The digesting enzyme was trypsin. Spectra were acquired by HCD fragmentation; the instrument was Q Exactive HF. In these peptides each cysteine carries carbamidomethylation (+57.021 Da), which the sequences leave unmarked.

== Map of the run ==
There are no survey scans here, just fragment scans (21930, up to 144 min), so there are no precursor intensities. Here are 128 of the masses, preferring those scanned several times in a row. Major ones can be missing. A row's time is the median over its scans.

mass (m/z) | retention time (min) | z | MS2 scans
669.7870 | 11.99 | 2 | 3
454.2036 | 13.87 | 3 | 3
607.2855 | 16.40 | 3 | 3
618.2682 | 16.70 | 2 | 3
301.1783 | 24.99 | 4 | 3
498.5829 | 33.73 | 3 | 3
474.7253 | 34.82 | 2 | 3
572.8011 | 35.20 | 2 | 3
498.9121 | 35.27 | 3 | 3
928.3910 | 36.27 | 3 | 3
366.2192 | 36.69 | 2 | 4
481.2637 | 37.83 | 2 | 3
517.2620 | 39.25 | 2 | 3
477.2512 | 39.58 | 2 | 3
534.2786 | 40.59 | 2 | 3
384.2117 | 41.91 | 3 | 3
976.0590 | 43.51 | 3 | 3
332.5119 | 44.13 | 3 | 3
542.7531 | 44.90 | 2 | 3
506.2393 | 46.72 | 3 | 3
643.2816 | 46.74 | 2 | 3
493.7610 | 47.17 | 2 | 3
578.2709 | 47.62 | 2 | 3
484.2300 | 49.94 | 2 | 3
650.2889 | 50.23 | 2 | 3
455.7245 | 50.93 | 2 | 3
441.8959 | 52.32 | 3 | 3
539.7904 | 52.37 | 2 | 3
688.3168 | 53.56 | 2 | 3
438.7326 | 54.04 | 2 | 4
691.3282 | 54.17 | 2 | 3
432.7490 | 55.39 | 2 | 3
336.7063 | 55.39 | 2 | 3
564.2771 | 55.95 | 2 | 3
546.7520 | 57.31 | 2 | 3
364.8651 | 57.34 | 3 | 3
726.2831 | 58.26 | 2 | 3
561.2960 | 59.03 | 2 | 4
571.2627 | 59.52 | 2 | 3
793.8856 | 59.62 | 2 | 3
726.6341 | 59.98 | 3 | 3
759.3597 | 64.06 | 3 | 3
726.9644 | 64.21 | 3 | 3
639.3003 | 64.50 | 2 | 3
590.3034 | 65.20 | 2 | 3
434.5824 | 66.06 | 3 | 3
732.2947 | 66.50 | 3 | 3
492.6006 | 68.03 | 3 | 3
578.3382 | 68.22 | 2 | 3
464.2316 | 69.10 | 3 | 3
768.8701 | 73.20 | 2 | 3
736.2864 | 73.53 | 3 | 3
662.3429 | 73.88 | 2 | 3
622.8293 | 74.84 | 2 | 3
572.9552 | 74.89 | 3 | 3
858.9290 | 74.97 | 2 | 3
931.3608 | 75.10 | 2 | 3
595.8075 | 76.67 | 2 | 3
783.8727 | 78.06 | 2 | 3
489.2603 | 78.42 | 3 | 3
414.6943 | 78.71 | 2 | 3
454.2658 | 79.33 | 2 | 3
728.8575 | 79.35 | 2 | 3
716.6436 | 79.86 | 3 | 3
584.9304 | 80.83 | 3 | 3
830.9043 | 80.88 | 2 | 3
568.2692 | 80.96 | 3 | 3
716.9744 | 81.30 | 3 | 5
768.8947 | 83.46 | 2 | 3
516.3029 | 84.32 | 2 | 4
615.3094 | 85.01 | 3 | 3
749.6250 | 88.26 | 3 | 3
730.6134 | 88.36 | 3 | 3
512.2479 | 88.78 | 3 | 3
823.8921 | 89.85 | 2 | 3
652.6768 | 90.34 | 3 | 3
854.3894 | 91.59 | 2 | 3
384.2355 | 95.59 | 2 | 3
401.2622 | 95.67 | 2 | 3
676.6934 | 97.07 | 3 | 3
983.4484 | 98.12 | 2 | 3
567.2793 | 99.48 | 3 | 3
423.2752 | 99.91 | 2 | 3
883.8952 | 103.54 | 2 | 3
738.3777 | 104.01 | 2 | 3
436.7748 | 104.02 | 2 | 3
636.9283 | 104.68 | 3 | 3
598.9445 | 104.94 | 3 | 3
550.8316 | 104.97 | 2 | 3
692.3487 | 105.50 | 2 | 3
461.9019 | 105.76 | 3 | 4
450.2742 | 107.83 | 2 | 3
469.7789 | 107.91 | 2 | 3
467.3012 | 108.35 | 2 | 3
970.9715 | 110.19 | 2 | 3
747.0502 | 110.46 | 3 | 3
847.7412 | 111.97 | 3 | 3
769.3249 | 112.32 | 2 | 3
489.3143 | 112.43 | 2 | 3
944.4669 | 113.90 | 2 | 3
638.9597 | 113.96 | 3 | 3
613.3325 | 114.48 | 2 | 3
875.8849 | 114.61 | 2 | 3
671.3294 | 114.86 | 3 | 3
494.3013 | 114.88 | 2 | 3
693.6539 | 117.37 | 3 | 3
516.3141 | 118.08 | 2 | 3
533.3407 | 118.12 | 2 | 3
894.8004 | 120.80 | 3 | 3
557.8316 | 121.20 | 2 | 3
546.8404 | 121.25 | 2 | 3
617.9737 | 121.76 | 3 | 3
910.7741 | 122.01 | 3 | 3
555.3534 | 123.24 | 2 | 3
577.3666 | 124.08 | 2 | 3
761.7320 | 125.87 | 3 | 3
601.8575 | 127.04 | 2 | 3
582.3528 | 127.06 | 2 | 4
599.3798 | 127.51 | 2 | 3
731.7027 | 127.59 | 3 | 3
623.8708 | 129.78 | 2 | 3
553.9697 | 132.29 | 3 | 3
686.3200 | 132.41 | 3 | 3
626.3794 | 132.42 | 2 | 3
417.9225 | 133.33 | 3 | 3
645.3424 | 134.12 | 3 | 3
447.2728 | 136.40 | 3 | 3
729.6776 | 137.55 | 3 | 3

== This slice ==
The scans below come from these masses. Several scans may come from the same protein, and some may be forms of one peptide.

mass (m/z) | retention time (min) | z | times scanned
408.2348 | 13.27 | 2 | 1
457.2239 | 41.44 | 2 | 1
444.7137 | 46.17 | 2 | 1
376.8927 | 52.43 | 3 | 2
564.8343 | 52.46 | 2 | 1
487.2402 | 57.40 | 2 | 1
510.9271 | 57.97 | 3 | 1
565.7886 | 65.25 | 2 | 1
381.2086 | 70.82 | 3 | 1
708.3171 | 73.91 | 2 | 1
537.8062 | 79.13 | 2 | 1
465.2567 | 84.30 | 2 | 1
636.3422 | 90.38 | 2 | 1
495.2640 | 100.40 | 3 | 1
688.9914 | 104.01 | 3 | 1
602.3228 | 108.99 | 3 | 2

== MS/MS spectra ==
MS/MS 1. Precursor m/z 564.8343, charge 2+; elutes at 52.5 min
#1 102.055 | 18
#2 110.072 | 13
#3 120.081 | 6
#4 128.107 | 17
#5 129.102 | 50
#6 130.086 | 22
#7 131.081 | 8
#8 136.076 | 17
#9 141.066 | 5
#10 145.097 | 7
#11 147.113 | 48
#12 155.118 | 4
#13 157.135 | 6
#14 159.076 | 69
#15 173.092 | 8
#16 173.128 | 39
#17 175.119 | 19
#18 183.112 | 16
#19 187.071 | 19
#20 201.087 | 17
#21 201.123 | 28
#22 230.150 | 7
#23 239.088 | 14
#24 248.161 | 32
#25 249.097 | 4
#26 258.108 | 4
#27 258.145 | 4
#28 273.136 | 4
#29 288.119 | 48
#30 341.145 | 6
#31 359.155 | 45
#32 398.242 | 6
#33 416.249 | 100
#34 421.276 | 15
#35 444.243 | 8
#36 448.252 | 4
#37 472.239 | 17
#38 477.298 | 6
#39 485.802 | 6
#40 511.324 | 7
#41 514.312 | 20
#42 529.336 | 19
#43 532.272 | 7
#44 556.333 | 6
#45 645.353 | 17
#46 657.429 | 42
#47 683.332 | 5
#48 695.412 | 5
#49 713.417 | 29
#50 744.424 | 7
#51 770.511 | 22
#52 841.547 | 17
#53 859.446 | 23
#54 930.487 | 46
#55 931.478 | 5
Peptide call: TGEAIKIPATK - secure, 99%
Annotated peaks: 416.249 y4, 159.076 b2, 129.102 y1-H2O, 147.113 y1, 288.119 b3, 359.155 b4, 657.429 y6, 248.161 y2, 713.417 b7, 770.511 y7, 130.086 y1-NH3, 514.312 y10++, 529.336 y5, 187.071 int GE, 102.055 imm(E), 472.239 b5, 841.547 y8, 201.087 int EA, 421.276 y8++, 131.081 a2, 173.092 int AT, 444.243 a5, 511.324 y5-H2O, 145.097 int AT-CO, 230.150 y2-H2O, 398.242 y4-H2O, 485.802 y9++, 341.145 b4-H2O, 695.412 b7-H2O, 141.066 b2-H2O, 258.108 int GEA

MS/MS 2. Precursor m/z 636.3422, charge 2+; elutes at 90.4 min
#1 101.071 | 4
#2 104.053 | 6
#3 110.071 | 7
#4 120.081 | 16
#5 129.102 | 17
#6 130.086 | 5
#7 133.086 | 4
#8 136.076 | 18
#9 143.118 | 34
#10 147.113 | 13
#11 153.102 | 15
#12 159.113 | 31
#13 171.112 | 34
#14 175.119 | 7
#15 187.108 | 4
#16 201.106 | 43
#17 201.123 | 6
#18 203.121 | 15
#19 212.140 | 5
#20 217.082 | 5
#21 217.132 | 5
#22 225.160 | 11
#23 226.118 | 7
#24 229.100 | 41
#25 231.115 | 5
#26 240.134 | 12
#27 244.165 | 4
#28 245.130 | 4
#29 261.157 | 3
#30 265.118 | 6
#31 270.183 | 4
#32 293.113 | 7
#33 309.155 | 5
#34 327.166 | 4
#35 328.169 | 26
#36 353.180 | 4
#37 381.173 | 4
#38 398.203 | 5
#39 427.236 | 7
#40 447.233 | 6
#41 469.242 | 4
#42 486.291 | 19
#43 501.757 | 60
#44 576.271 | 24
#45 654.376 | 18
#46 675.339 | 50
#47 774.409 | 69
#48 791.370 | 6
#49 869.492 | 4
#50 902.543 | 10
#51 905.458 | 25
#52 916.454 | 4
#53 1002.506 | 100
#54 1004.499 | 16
Peptide call: GLVPMVVEQSGR - secure, 99%
Annotated peaks: 1002.506 y9, 774.409 y7, 501.757 y9++, 675.339 y6, 201.106 int PM-CO, 229.100 int PM, 143.118 a2, 171.112 b2, 328.169 int VPM, 905.458 y8, 576.271 y5, 203.121 int MV-CO, 153.102 b2-H2O, 427.236 int VPMV, 175.119 y1, 447.233 y4, 104.053 imm(M), 231.115 int MV, 101.071 imm(Q), 270.183 b3

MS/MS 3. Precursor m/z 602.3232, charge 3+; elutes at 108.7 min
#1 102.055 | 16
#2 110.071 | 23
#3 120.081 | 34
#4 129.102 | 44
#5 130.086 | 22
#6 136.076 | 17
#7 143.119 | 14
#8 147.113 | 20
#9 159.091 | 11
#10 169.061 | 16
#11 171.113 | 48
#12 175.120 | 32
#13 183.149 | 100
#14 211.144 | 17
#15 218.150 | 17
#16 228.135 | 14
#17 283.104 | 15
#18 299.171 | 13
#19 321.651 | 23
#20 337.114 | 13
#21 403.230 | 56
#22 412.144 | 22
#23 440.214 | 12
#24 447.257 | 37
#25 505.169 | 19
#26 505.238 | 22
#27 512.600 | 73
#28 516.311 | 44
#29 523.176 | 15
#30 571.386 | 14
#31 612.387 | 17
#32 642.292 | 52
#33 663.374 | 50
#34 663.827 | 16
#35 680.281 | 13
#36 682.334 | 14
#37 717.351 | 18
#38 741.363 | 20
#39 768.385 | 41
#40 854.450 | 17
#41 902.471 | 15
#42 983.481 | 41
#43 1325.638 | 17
Peptide call: LGVPIENVEIVHGDTGR - secure, 99%
Annotated peaks: 512.600 y14+++, 642.292 y6, 171.113 b2, 983.481 y9, 768.385 y14++, 175.120 y1, 110.071 imm(H), 321.651 y6++, 505.238 y5, 741.363 y7, 854.450 y8, 1325.638 y12, 102.055 imm(E), 143.119 a2

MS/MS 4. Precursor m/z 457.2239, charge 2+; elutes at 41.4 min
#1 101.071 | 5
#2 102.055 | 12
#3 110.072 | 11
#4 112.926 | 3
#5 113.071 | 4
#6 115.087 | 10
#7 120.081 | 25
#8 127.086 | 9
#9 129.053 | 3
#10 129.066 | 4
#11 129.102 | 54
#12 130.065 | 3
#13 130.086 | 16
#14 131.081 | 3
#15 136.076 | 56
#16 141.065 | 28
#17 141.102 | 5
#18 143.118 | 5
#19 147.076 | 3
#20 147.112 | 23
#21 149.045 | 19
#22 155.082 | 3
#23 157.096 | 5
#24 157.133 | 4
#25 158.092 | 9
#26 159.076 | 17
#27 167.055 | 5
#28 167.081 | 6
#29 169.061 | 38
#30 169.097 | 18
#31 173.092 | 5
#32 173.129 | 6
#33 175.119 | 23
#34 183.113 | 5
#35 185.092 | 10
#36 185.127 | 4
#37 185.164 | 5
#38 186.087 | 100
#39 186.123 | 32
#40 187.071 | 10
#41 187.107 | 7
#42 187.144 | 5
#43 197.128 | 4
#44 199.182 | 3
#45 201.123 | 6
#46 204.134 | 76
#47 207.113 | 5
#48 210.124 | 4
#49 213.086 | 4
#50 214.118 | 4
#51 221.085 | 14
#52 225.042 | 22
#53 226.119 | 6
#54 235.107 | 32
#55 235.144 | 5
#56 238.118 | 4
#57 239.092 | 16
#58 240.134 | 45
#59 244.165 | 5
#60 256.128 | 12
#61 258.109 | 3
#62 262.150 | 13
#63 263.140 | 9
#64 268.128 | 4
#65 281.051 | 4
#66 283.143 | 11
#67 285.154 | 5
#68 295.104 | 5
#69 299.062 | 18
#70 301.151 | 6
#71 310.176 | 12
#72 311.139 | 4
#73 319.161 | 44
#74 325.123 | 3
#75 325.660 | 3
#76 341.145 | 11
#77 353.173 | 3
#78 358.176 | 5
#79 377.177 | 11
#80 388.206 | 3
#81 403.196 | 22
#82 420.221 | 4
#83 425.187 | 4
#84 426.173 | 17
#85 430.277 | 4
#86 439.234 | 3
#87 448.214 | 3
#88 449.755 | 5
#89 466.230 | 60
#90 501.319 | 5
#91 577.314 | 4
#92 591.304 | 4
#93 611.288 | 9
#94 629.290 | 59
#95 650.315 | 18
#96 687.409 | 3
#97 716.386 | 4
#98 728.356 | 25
Peptide call: ANVYFDGK - secure, 99%
Annotated peaks: 186.087 b2, 204.134 y2, 466.230 y4, 629.290 y5, 136.076 imm(Y), 129.102 y1-H2O, 319.161 y3, 169.061 b2-NH3, 186.123 y2-H2O, 120.081 imm(F), 728.356 y6, 147.112 y1, 130.086 y1-NH3, 283.143 int YF-CO, 611.288 y5-H2O, 158.092 a2, 263.140 int VY, 187.107 y2-NH3, 301.151 y3-H2O, 285.154 b3, 235.144 int VY-CO, 268.128 b3-NH3, 420.221 a4, 214.118 int NV, 311.139 int YF, 448.214 b4

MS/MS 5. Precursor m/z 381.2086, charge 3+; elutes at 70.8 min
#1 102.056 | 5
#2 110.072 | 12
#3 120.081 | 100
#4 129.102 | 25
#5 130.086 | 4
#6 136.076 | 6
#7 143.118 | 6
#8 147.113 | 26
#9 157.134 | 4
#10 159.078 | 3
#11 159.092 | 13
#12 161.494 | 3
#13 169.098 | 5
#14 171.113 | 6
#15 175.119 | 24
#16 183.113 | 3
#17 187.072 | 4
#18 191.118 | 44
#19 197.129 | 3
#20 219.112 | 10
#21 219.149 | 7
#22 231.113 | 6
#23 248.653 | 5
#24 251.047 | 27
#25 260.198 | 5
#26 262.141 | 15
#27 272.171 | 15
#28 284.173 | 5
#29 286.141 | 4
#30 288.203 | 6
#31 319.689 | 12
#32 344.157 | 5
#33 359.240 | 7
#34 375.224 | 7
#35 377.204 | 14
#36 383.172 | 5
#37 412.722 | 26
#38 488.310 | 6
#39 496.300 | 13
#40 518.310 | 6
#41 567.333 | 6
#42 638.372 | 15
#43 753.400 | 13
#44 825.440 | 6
Peptide call: AFVADAAHALR - secure, 99%
Annotated peaks: 120.081 imm(F), 191.118 a2, 412.722 y8++, 175.119 y1, 638.372 y6, 377.204 y7++, 496.300 y4, 753.400 y7, 110.072 imm(H), 319.689 y6++, 219.112 b2, 359.240 y3, 171.113 int VA, 143.118 int VA-CO, 567.333 y5, 288.203 y2, 284.173 y5++, 248.653 y4++, 286.141 int VAD, 187.072 int AD, 159.078 int AD-CO

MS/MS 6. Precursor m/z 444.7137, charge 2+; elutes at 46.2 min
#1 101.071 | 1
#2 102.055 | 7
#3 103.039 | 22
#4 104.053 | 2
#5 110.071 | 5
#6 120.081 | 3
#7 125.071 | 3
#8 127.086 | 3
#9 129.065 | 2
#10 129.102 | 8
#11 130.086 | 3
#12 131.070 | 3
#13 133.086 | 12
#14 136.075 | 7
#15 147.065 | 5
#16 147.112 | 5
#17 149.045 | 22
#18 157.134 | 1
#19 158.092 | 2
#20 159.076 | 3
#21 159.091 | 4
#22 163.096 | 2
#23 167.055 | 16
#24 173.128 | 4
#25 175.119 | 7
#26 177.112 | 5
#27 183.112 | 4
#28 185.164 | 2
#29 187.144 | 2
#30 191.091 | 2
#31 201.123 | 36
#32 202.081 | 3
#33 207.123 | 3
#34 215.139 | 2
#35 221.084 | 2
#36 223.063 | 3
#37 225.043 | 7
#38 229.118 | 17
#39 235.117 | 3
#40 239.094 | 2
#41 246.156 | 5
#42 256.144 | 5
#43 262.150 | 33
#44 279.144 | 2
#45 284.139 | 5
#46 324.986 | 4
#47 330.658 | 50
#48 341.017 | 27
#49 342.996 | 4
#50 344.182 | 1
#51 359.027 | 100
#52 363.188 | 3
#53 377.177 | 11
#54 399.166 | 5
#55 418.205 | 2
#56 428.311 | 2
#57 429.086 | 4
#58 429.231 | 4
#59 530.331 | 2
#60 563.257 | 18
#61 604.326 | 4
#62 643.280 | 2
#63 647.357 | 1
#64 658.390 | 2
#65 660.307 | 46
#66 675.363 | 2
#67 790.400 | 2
Peptide call: VEPWDSR - secure, 99%
Annotated peaks: 330.658 y5++, 660.307 y5, 201.123 a2, 262.150 y2, 563.257 y4, 229.118 b2, 377.177 y3, 175.119 y1, 102.055 imm(E), 399.166 int PWD, 159.091 imm(W), 643.280 y5-NH3, 158.092 y1-NH3

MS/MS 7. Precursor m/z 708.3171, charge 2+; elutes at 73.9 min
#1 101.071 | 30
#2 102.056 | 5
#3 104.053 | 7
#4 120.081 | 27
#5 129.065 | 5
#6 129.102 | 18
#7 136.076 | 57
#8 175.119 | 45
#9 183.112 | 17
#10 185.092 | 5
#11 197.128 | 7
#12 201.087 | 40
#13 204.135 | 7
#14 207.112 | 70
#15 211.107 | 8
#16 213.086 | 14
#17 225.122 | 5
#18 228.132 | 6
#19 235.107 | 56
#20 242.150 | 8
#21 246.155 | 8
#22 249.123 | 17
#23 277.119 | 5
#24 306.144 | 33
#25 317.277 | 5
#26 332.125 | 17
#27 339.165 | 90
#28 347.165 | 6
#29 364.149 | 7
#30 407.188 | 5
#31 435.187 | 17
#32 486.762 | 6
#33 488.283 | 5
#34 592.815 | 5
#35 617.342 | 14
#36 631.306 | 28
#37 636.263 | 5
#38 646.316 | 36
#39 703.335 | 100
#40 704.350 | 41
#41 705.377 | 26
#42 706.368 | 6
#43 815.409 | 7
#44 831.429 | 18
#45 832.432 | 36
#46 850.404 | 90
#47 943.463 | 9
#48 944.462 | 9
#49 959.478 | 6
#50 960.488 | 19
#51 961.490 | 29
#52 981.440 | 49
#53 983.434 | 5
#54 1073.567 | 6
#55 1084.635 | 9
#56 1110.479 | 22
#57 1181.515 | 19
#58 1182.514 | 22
Peptide call: AYAEMFGPTTGDR - secure, 99%
Annotated peaks: 703.335 y7, 850.404 y8, 207.112 a2, 136.076 imm(Y), 235.107 b2, 981.440 y9, 175.119 y1, 201.087 int AE, 646.316 y6, 306.144 b3, 120.081 imm(F), 1110.479 y10, 1182.514 y11 isotope, 1181.515 y11, 332.125 int AEM, 435.187 b4, 364.149 int YAE, 104.053 imm(M), 347.165 y3, 407.188 a4, 102.056 imm(E)

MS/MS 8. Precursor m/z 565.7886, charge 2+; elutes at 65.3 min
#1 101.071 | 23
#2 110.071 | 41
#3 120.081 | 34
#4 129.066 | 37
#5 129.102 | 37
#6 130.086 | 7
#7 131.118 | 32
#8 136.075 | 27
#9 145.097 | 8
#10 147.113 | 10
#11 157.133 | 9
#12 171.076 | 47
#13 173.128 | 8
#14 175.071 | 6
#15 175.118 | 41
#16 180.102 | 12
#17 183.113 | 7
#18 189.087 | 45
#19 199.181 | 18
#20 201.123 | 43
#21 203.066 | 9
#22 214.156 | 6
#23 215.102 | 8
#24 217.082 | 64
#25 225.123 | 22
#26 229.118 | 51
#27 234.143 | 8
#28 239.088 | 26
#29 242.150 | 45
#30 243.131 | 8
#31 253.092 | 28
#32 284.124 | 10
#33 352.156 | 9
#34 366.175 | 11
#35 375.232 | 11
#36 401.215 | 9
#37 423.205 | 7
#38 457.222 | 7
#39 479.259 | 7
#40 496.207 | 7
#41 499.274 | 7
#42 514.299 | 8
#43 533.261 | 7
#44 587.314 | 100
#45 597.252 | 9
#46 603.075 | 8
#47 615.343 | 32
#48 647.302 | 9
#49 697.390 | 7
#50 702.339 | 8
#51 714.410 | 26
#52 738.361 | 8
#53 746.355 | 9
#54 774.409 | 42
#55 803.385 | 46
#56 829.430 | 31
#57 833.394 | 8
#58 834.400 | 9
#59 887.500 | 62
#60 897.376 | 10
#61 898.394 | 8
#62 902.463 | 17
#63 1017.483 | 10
Peptide call: LDVTDPDSIR - secure, 99%
Annotated peaks: 587.314 y5, 229.118 b2, 803.385 y7, 201.123 a2, 175.118 y1, 902.463 y8, 375.232 y3, 1017.483 y9, 702.339 y6

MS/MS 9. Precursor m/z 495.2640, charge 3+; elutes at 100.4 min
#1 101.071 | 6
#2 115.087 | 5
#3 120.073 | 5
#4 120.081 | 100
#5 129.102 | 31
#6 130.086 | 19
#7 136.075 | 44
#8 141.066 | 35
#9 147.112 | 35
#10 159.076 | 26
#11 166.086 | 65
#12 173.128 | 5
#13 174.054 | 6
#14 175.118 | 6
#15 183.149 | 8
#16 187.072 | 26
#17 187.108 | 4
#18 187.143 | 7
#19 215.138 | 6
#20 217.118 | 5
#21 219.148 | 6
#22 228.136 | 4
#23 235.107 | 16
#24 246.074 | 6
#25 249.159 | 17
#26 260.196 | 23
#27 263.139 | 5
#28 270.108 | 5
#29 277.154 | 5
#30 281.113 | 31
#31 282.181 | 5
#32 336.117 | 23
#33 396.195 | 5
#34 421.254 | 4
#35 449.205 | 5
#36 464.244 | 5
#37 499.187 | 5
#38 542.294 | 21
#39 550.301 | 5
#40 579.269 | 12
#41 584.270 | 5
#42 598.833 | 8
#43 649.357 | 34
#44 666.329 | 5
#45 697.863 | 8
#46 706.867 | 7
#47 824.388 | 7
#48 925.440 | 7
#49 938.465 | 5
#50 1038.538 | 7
Peptide call: ADTLYRDEFLLK - secure, 99%
Annotated peaks: 120.081 imm(F), 136.075 imm(Y), 147.112 y1, 649.357 y10++, 129.102 y1-H2O, 159.076 a2, 187.072 b2, 260.196 y2, 542.294 y8++, 130.086 y1-NH3, 249.159 int LY-CO, 598.833 y9++, 697.863 y11-H2O++, 706.867 y11++, 187.143 y3++, 215.138 int TL, 270.108 b3-H2O, 277.154 int LY

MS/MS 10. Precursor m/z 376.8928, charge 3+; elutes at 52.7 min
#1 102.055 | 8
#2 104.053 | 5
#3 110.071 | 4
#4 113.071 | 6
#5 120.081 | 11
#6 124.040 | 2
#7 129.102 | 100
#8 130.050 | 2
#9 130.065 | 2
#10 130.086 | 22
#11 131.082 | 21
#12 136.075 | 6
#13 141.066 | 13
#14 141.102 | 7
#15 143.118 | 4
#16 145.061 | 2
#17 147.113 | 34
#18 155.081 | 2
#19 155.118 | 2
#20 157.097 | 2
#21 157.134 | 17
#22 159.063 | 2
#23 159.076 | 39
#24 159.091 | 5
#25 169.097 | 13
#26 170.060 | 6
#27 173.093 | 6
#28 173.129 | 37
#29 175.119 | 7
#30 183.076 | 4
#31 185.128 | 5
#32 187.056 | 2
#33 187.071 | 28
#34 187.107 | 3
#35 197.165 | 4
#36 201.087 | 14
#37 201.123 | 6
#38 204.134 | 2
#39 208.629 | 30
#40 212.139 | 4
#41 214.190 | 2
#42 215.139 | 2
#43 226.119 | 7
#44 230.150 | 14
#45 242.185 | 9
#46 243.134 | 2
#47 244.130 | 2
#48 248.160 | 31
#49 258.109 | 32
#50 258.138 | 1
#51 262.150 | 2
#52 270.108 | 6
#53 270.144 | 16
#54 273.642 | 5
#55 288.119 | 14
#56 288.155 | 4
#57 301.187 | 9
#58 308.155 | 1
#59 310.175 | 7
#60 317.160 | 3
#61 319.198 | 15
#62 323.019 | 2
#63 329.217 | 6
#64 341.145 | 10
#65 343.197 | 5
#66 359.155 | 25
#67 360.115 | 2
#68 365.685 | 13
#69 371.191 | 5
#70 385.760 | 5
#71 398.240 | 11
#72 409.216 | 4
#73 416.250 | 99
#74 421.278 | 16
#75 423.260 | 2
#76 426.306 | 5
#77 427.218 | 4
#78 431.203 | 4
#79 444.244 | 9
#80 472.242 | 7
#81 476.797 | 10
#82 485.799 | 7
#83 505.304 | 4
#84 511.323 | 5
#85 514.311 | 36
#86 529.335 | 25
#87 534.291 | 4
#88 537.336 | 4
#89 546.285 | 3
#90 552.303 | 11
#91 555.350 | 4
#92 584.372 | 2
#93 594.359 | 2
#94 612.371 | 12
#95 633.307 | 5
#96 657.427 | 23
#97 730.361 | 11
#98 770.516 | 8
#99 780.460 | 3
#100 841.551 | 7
Same neutral mass as scan 1, in a different charge state and at about the same time. Recurring here: that scan's y4, y5, y6, y7, y8, y8++, y9++ and y10++.
Peptide call: TGEAIKIPATK - secure, 99%
Annotated peaks: 129.102 y1-H2O, 416.250 y4, 159.076 b2, 514.311 y10++, 147.113 y1, 258.109 int GEA, 248.160 y2, 208.629 y4++, 187.071 int GE, 359.155 b4, 529.335 y5, 657.427 y6, 130.086 y1-NH3, 131.082 a2, 157.134 int AI-CO, 421.278 y8++, 270.144 int PAT, 319.198 y3, 201.087 int EA, 288.119 b3, 230.150 y2-H2O, 169.097 int PA, 141.066 b2-H2O, 398.240 y4-H2O, 476.797 y9-H2O++, 341.145 b4-H2O, 242.185 int IK, 444.244 a5, 301.187 y3-H2O, 102.055 imm(E), 770.516 y7, 472.242 b5, 485.799 y9++, 141.102 int PA-CO, 841.551 y8, 173.093 int AT, 270.108 b3-H2O, 329.217 y6++, 511.323 y5-H2O, 185.128 int AI, 385.760 y7++, 371.191 int GEAI, 426.306 int AIKI, 505.304 y10-H2O++, 183.076 int EA-H2O, 155.081 int AT-H2O, 214.190 int IK-CO

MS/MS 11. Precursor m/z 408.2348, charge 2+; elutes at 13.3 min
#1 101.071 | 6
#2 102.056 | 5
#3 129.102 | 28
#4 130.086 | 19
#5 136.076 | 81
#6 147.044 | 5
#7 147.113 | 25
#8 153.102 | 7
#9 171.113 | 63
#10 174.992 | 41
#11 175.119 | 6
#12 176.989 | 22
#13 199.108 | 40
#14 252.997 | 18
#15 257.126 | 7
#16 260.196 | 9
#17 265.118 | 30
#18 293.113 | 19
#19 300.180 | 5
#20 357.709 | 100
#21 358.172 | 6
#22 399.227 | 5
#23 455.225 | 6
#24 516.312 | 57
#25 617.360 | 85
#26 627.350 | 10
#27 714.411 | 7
Peptide call: TPTGAQIK - probable, 90%
Annotated peaks: 357.709 y7++, 617.360 y6, 171.113 a2, 516.312 y5, 199.108 b2, 129.102 y1-H2O, 147.113 y1, 130.086 y1-NH3, 260.196 y2, 714.411 y7, 257.126 int GAQ, 455.225 int PTGAQ, 358.172 int TGAQ, 101.071 imm(Q), 399.227 precursor-H2O++, 300.180 y6-H2O++

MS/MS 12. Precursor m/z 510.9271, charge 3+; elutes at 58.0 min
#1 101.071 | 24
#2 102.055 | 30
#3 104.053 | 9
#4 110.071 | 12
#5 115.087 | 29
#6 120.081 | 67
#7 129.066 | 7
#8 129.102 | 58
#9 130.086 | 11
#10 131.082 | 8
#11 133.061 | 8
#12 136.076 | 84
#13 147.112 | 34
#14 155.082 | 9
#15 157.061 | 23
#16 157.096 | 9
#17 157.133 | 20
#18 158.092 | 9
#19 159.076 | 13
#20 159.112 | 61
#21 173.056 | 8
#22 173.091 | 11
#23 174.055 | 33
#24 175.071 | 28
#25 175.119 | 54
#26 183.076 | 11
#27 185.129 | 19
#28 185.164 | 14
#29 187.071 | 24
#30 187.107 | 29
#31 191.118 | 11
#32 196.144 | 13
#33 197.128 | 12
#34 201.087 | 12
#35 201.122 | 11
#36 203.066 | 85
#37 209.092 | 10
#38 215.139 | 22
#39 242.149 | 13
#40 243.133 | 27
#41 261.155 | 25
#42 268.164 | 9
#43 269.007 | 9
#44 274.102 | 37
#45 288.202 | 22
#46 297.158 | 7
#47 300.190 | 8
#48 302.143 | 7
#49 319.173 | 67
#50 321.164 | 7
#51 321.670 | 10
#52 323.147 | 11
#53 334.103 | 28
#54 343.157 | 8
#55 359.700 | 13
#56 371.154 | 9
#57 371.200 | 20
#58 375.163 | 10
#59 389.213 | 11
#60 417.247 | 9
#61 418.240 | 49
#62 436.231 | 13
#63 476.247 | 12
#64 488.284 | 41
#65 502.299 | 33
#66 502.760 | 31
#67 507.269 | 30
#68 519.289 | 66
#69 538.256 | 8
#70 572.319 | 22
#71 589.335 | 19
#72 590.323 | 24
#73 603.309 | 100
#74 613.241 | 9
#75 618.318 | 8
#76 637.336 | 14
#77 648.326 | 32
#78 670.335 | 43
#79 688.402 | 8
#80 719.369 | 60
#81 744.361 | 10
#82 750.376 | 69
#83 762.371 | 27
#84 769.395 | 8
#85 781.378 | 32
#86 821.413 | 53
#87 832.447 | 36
Peptide call: ANHLAYVGDATVGSR - secure, 99%
Annotated peaks: 136.076 imm(Y), 319.173 y3, 519.289 y5, 175.119 y1, 418.240 y4, 670.335 b6, 507.269 b5, 762.371 y8, 590.323 y6, 572.319 y6-H2O, 436.231 b4, 110.071 imm(H), 323.147 b3, 744.361 y8-H2O, 158.092 a2, 769.395 b7, 302.143 y3-NH3

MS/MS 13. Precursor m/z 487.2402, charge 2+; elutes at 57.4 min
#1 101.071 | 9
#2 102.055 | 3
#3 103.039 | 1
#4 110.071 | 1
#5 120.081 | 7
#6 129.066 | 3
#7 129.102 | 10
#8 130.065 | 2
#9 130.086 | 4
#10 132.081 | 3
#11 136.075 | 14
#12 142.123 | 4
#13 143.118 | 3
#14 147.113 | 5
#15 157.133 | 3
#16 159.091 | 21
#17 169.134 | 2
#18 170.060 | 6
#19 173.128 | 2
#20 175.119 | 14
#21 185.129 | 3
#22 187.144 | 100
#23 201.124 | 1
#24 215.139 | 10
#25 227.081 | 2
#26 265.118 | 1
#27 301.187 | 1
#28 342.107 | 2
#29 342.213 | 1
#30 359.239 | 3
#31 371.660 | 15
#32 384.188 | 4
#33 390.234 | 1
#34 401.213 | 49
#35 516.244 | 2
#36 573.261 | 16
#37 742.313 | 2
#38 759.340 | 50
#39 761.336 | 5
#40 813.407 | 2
Peptide call: TIWGDPER - secure, 99%
Annotated peaks: 187.144 a2, 759.340 y6, 401.213 b3, 159.091 imm(W), 573.261 b5, 371.660 y6-NH3++, 175.119 y1, 215.139 b2, 384.188 y3-NH3, 102.055 imm(E), 516.244 y4, 742.313 y6-NH3

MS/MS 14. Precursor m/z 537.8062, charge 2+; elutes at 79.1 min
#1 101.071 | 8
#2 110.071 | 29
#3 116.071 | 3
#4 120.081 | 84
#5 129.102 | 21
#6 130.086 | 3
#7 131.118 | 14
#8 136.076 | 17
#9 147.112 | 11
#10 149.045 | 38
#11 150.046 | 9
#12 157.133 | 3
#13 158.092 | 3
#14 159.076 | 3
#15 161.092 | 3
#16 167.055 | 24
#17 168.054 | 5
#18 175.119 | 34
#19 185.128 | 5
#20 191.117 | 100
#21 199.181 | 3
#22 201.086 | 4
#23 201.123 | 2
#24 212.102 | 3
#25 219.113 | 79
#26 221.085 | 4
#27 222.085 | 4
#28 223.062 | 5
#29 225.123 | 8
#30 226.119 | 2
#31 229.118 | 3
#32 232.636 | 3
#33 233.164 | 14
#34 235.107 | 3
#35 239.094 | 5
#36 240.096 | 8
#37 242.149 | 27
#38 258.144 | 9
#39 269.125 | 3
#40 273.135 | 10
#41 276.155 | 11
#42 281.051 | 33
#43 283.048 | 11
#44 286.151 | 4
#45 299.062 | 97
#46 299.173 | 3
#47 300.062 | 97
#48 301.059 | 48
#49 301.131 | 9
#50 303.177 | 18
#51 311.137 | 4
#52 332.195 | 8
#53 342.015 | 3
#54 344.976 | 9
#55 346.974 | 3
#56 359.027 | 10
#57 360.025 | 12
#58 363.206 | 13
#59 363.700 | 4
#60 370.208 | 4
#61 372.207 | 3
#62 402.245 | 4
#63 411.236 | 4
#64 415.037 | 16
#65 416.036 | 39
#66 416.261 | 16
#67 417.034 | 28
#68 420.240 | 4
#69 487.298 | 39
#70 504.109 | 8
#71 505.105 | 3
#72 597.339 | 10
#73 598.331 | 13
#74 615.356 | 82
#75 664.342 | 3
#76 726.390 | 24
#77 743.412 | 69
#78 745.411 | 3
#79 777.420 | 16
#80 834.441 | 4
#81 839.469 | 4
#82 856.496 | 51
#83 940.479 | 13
Peptide call: AFLQQALQR - secure, 99%
Annotated peaks: 191.117 a2, 120.081 imm(F), 615.356 y5, 219.113 b2, 743.412 y6, 856.496 y7, 487.298 y4, 175.119 y1, 242.149 int LQ, 726.390 y6-NH3, 303.177 y2, 416.261 y3, 598.331 y5-NH3, 101.071 imm(Q), 332.195 b3, 185.128 int AL, 363.700 y6-NH3++, 370.208 int LQQ, 420.240 y7-NH3++, 839.469 y7-NH3, 286.151 y2-NH3, 157.133 int AL-CO, 158.092 y1-NH3, 372.207 y6++

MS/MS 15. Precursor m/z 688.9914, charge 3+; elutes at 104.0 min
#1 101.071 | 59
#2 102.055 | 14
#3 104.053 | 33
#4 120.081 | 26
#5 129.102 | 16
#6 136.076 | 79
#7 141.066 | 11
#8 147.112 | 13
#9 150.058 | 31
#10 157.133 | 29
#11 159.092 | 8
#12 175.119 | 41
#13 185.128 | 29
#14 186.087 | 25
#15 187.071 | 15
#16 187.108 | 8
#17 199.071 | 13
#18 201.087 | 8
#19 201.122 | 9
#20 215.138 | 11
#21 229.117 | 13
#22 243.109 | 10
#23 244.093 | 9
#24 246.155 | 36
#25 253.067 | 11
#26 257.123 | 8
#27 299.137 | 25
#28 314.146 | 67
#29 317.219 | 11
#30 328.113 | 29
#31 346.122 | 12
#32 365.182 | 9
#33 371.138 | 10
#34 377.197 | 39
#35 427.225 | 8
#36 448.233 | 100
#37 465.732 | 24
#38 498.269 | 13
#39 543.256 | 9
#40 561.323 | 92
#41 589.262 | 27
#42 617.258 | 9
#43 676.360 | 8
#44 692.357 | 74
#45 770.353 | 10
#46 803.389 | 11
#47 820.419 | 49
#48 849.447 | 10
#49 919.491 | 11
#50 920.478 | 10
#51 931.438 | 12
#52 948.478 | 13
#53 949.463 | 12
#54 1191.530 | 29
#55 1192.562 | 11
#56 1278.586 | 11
Peptide call: ANQLAGTMSGGEQQMLAMAR - secure, 99%
Annotated peaks: 448.233 y4, 561.323 y5, 692.357 y6, 314.146 b3, 101.071 imm(Q), 820.419 y7, 175.119 y1, 377.197 y3, 246.155 y2, 104.053 imm(M), 157.133 int LA-CO, 185.128 int LA, 186.087 b2, 187.071 int GE, 102.055 imm(E), 948.478 y8, 498.269 b5, 931.438 b10, 1278.586 y12, 803.389 y7-NH3, 770.353 b8-NH3, 243.109 int NQ, 244.093 int GGE, 427.225 b4, 257.123 int QQ

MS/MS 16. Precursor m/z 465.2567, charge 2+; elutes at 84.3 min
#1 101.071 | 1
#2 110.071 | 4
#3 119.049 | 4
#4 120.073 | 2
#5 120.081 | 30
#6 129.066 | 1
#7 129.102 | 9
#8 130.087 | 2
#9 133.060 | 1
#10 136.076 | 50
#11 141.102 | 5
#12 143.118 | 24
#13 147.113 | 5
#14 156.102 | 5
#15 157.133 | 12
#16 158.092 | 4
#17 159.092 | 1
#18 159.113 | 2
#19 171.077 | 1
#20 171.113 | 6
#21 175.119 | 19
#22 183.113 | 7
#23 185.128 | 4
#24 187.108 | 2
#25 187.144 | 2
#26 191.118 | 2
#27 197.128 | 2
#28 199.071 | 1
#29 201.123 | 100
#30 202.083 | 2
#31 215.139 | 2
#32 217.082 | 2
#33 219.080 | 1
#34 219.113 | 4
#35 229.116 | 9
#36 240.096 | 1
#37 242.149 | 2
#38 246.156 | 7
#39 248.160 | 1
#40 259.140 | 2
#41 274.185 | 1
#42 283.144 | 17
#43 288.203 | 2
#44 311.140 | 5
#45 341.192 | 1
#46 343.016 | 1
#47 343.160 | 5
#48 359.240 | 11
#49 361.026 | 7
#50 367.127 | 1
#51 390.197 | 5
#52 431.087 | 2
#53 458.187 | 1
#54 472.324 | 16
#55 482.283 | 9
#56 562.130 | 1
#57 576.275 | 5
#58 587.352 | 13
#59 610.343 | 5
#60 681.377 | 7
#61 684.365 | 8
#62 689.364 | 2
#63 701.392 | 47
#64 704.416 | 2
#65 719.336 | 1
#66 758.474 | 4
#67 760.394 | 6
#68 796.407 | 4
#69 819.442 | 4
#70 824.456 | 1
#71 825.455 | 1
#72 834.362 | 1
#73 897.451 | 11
Peptide call: DINDLLAR - secure, 99%
Annotated peaks: 201.123 a2, 701.392 y6, 175.119 y1, 472.324 y4, 587.352 y5, 157.133 int LA-CO, 359.240 y3, 229.116 b2, 246.156 y2, 343.160 b3, 185.128 int LA, 158.092 y1-NH3, 458.187 b4

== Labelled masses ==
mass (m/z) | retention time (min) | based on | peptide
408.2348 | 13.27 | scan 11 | TPTGAQIK
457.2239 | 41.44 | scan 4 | ANVYFDGK
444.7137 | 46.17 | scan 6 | VEPWDSR
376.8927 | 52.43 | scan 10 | TGEAIKIPATK
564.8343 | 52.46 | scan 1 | TGEAIKIPATK
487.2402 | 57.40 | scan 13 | TIWGDPER
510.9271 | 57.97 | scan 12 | ANHLAYVGDATVGSR
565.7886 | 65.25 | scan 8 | LDVTDPDSIR
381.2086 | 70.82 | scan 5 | AFVADAAHALR
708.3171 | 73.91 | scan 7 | AYAEMFGPTTGDR
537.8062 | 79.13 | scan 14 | AFLQQALQR
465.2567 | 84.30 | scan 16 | DINDLLAR
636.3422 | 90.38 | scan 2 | GLVPMVVEQSGR
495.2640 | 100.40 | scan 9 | ADTLYRDEFLLK
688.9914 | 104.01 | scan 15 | ANQLAGTMSGGEQQMLAMAR
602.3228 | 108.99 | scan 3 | LGVPIENVEIVHGDTGR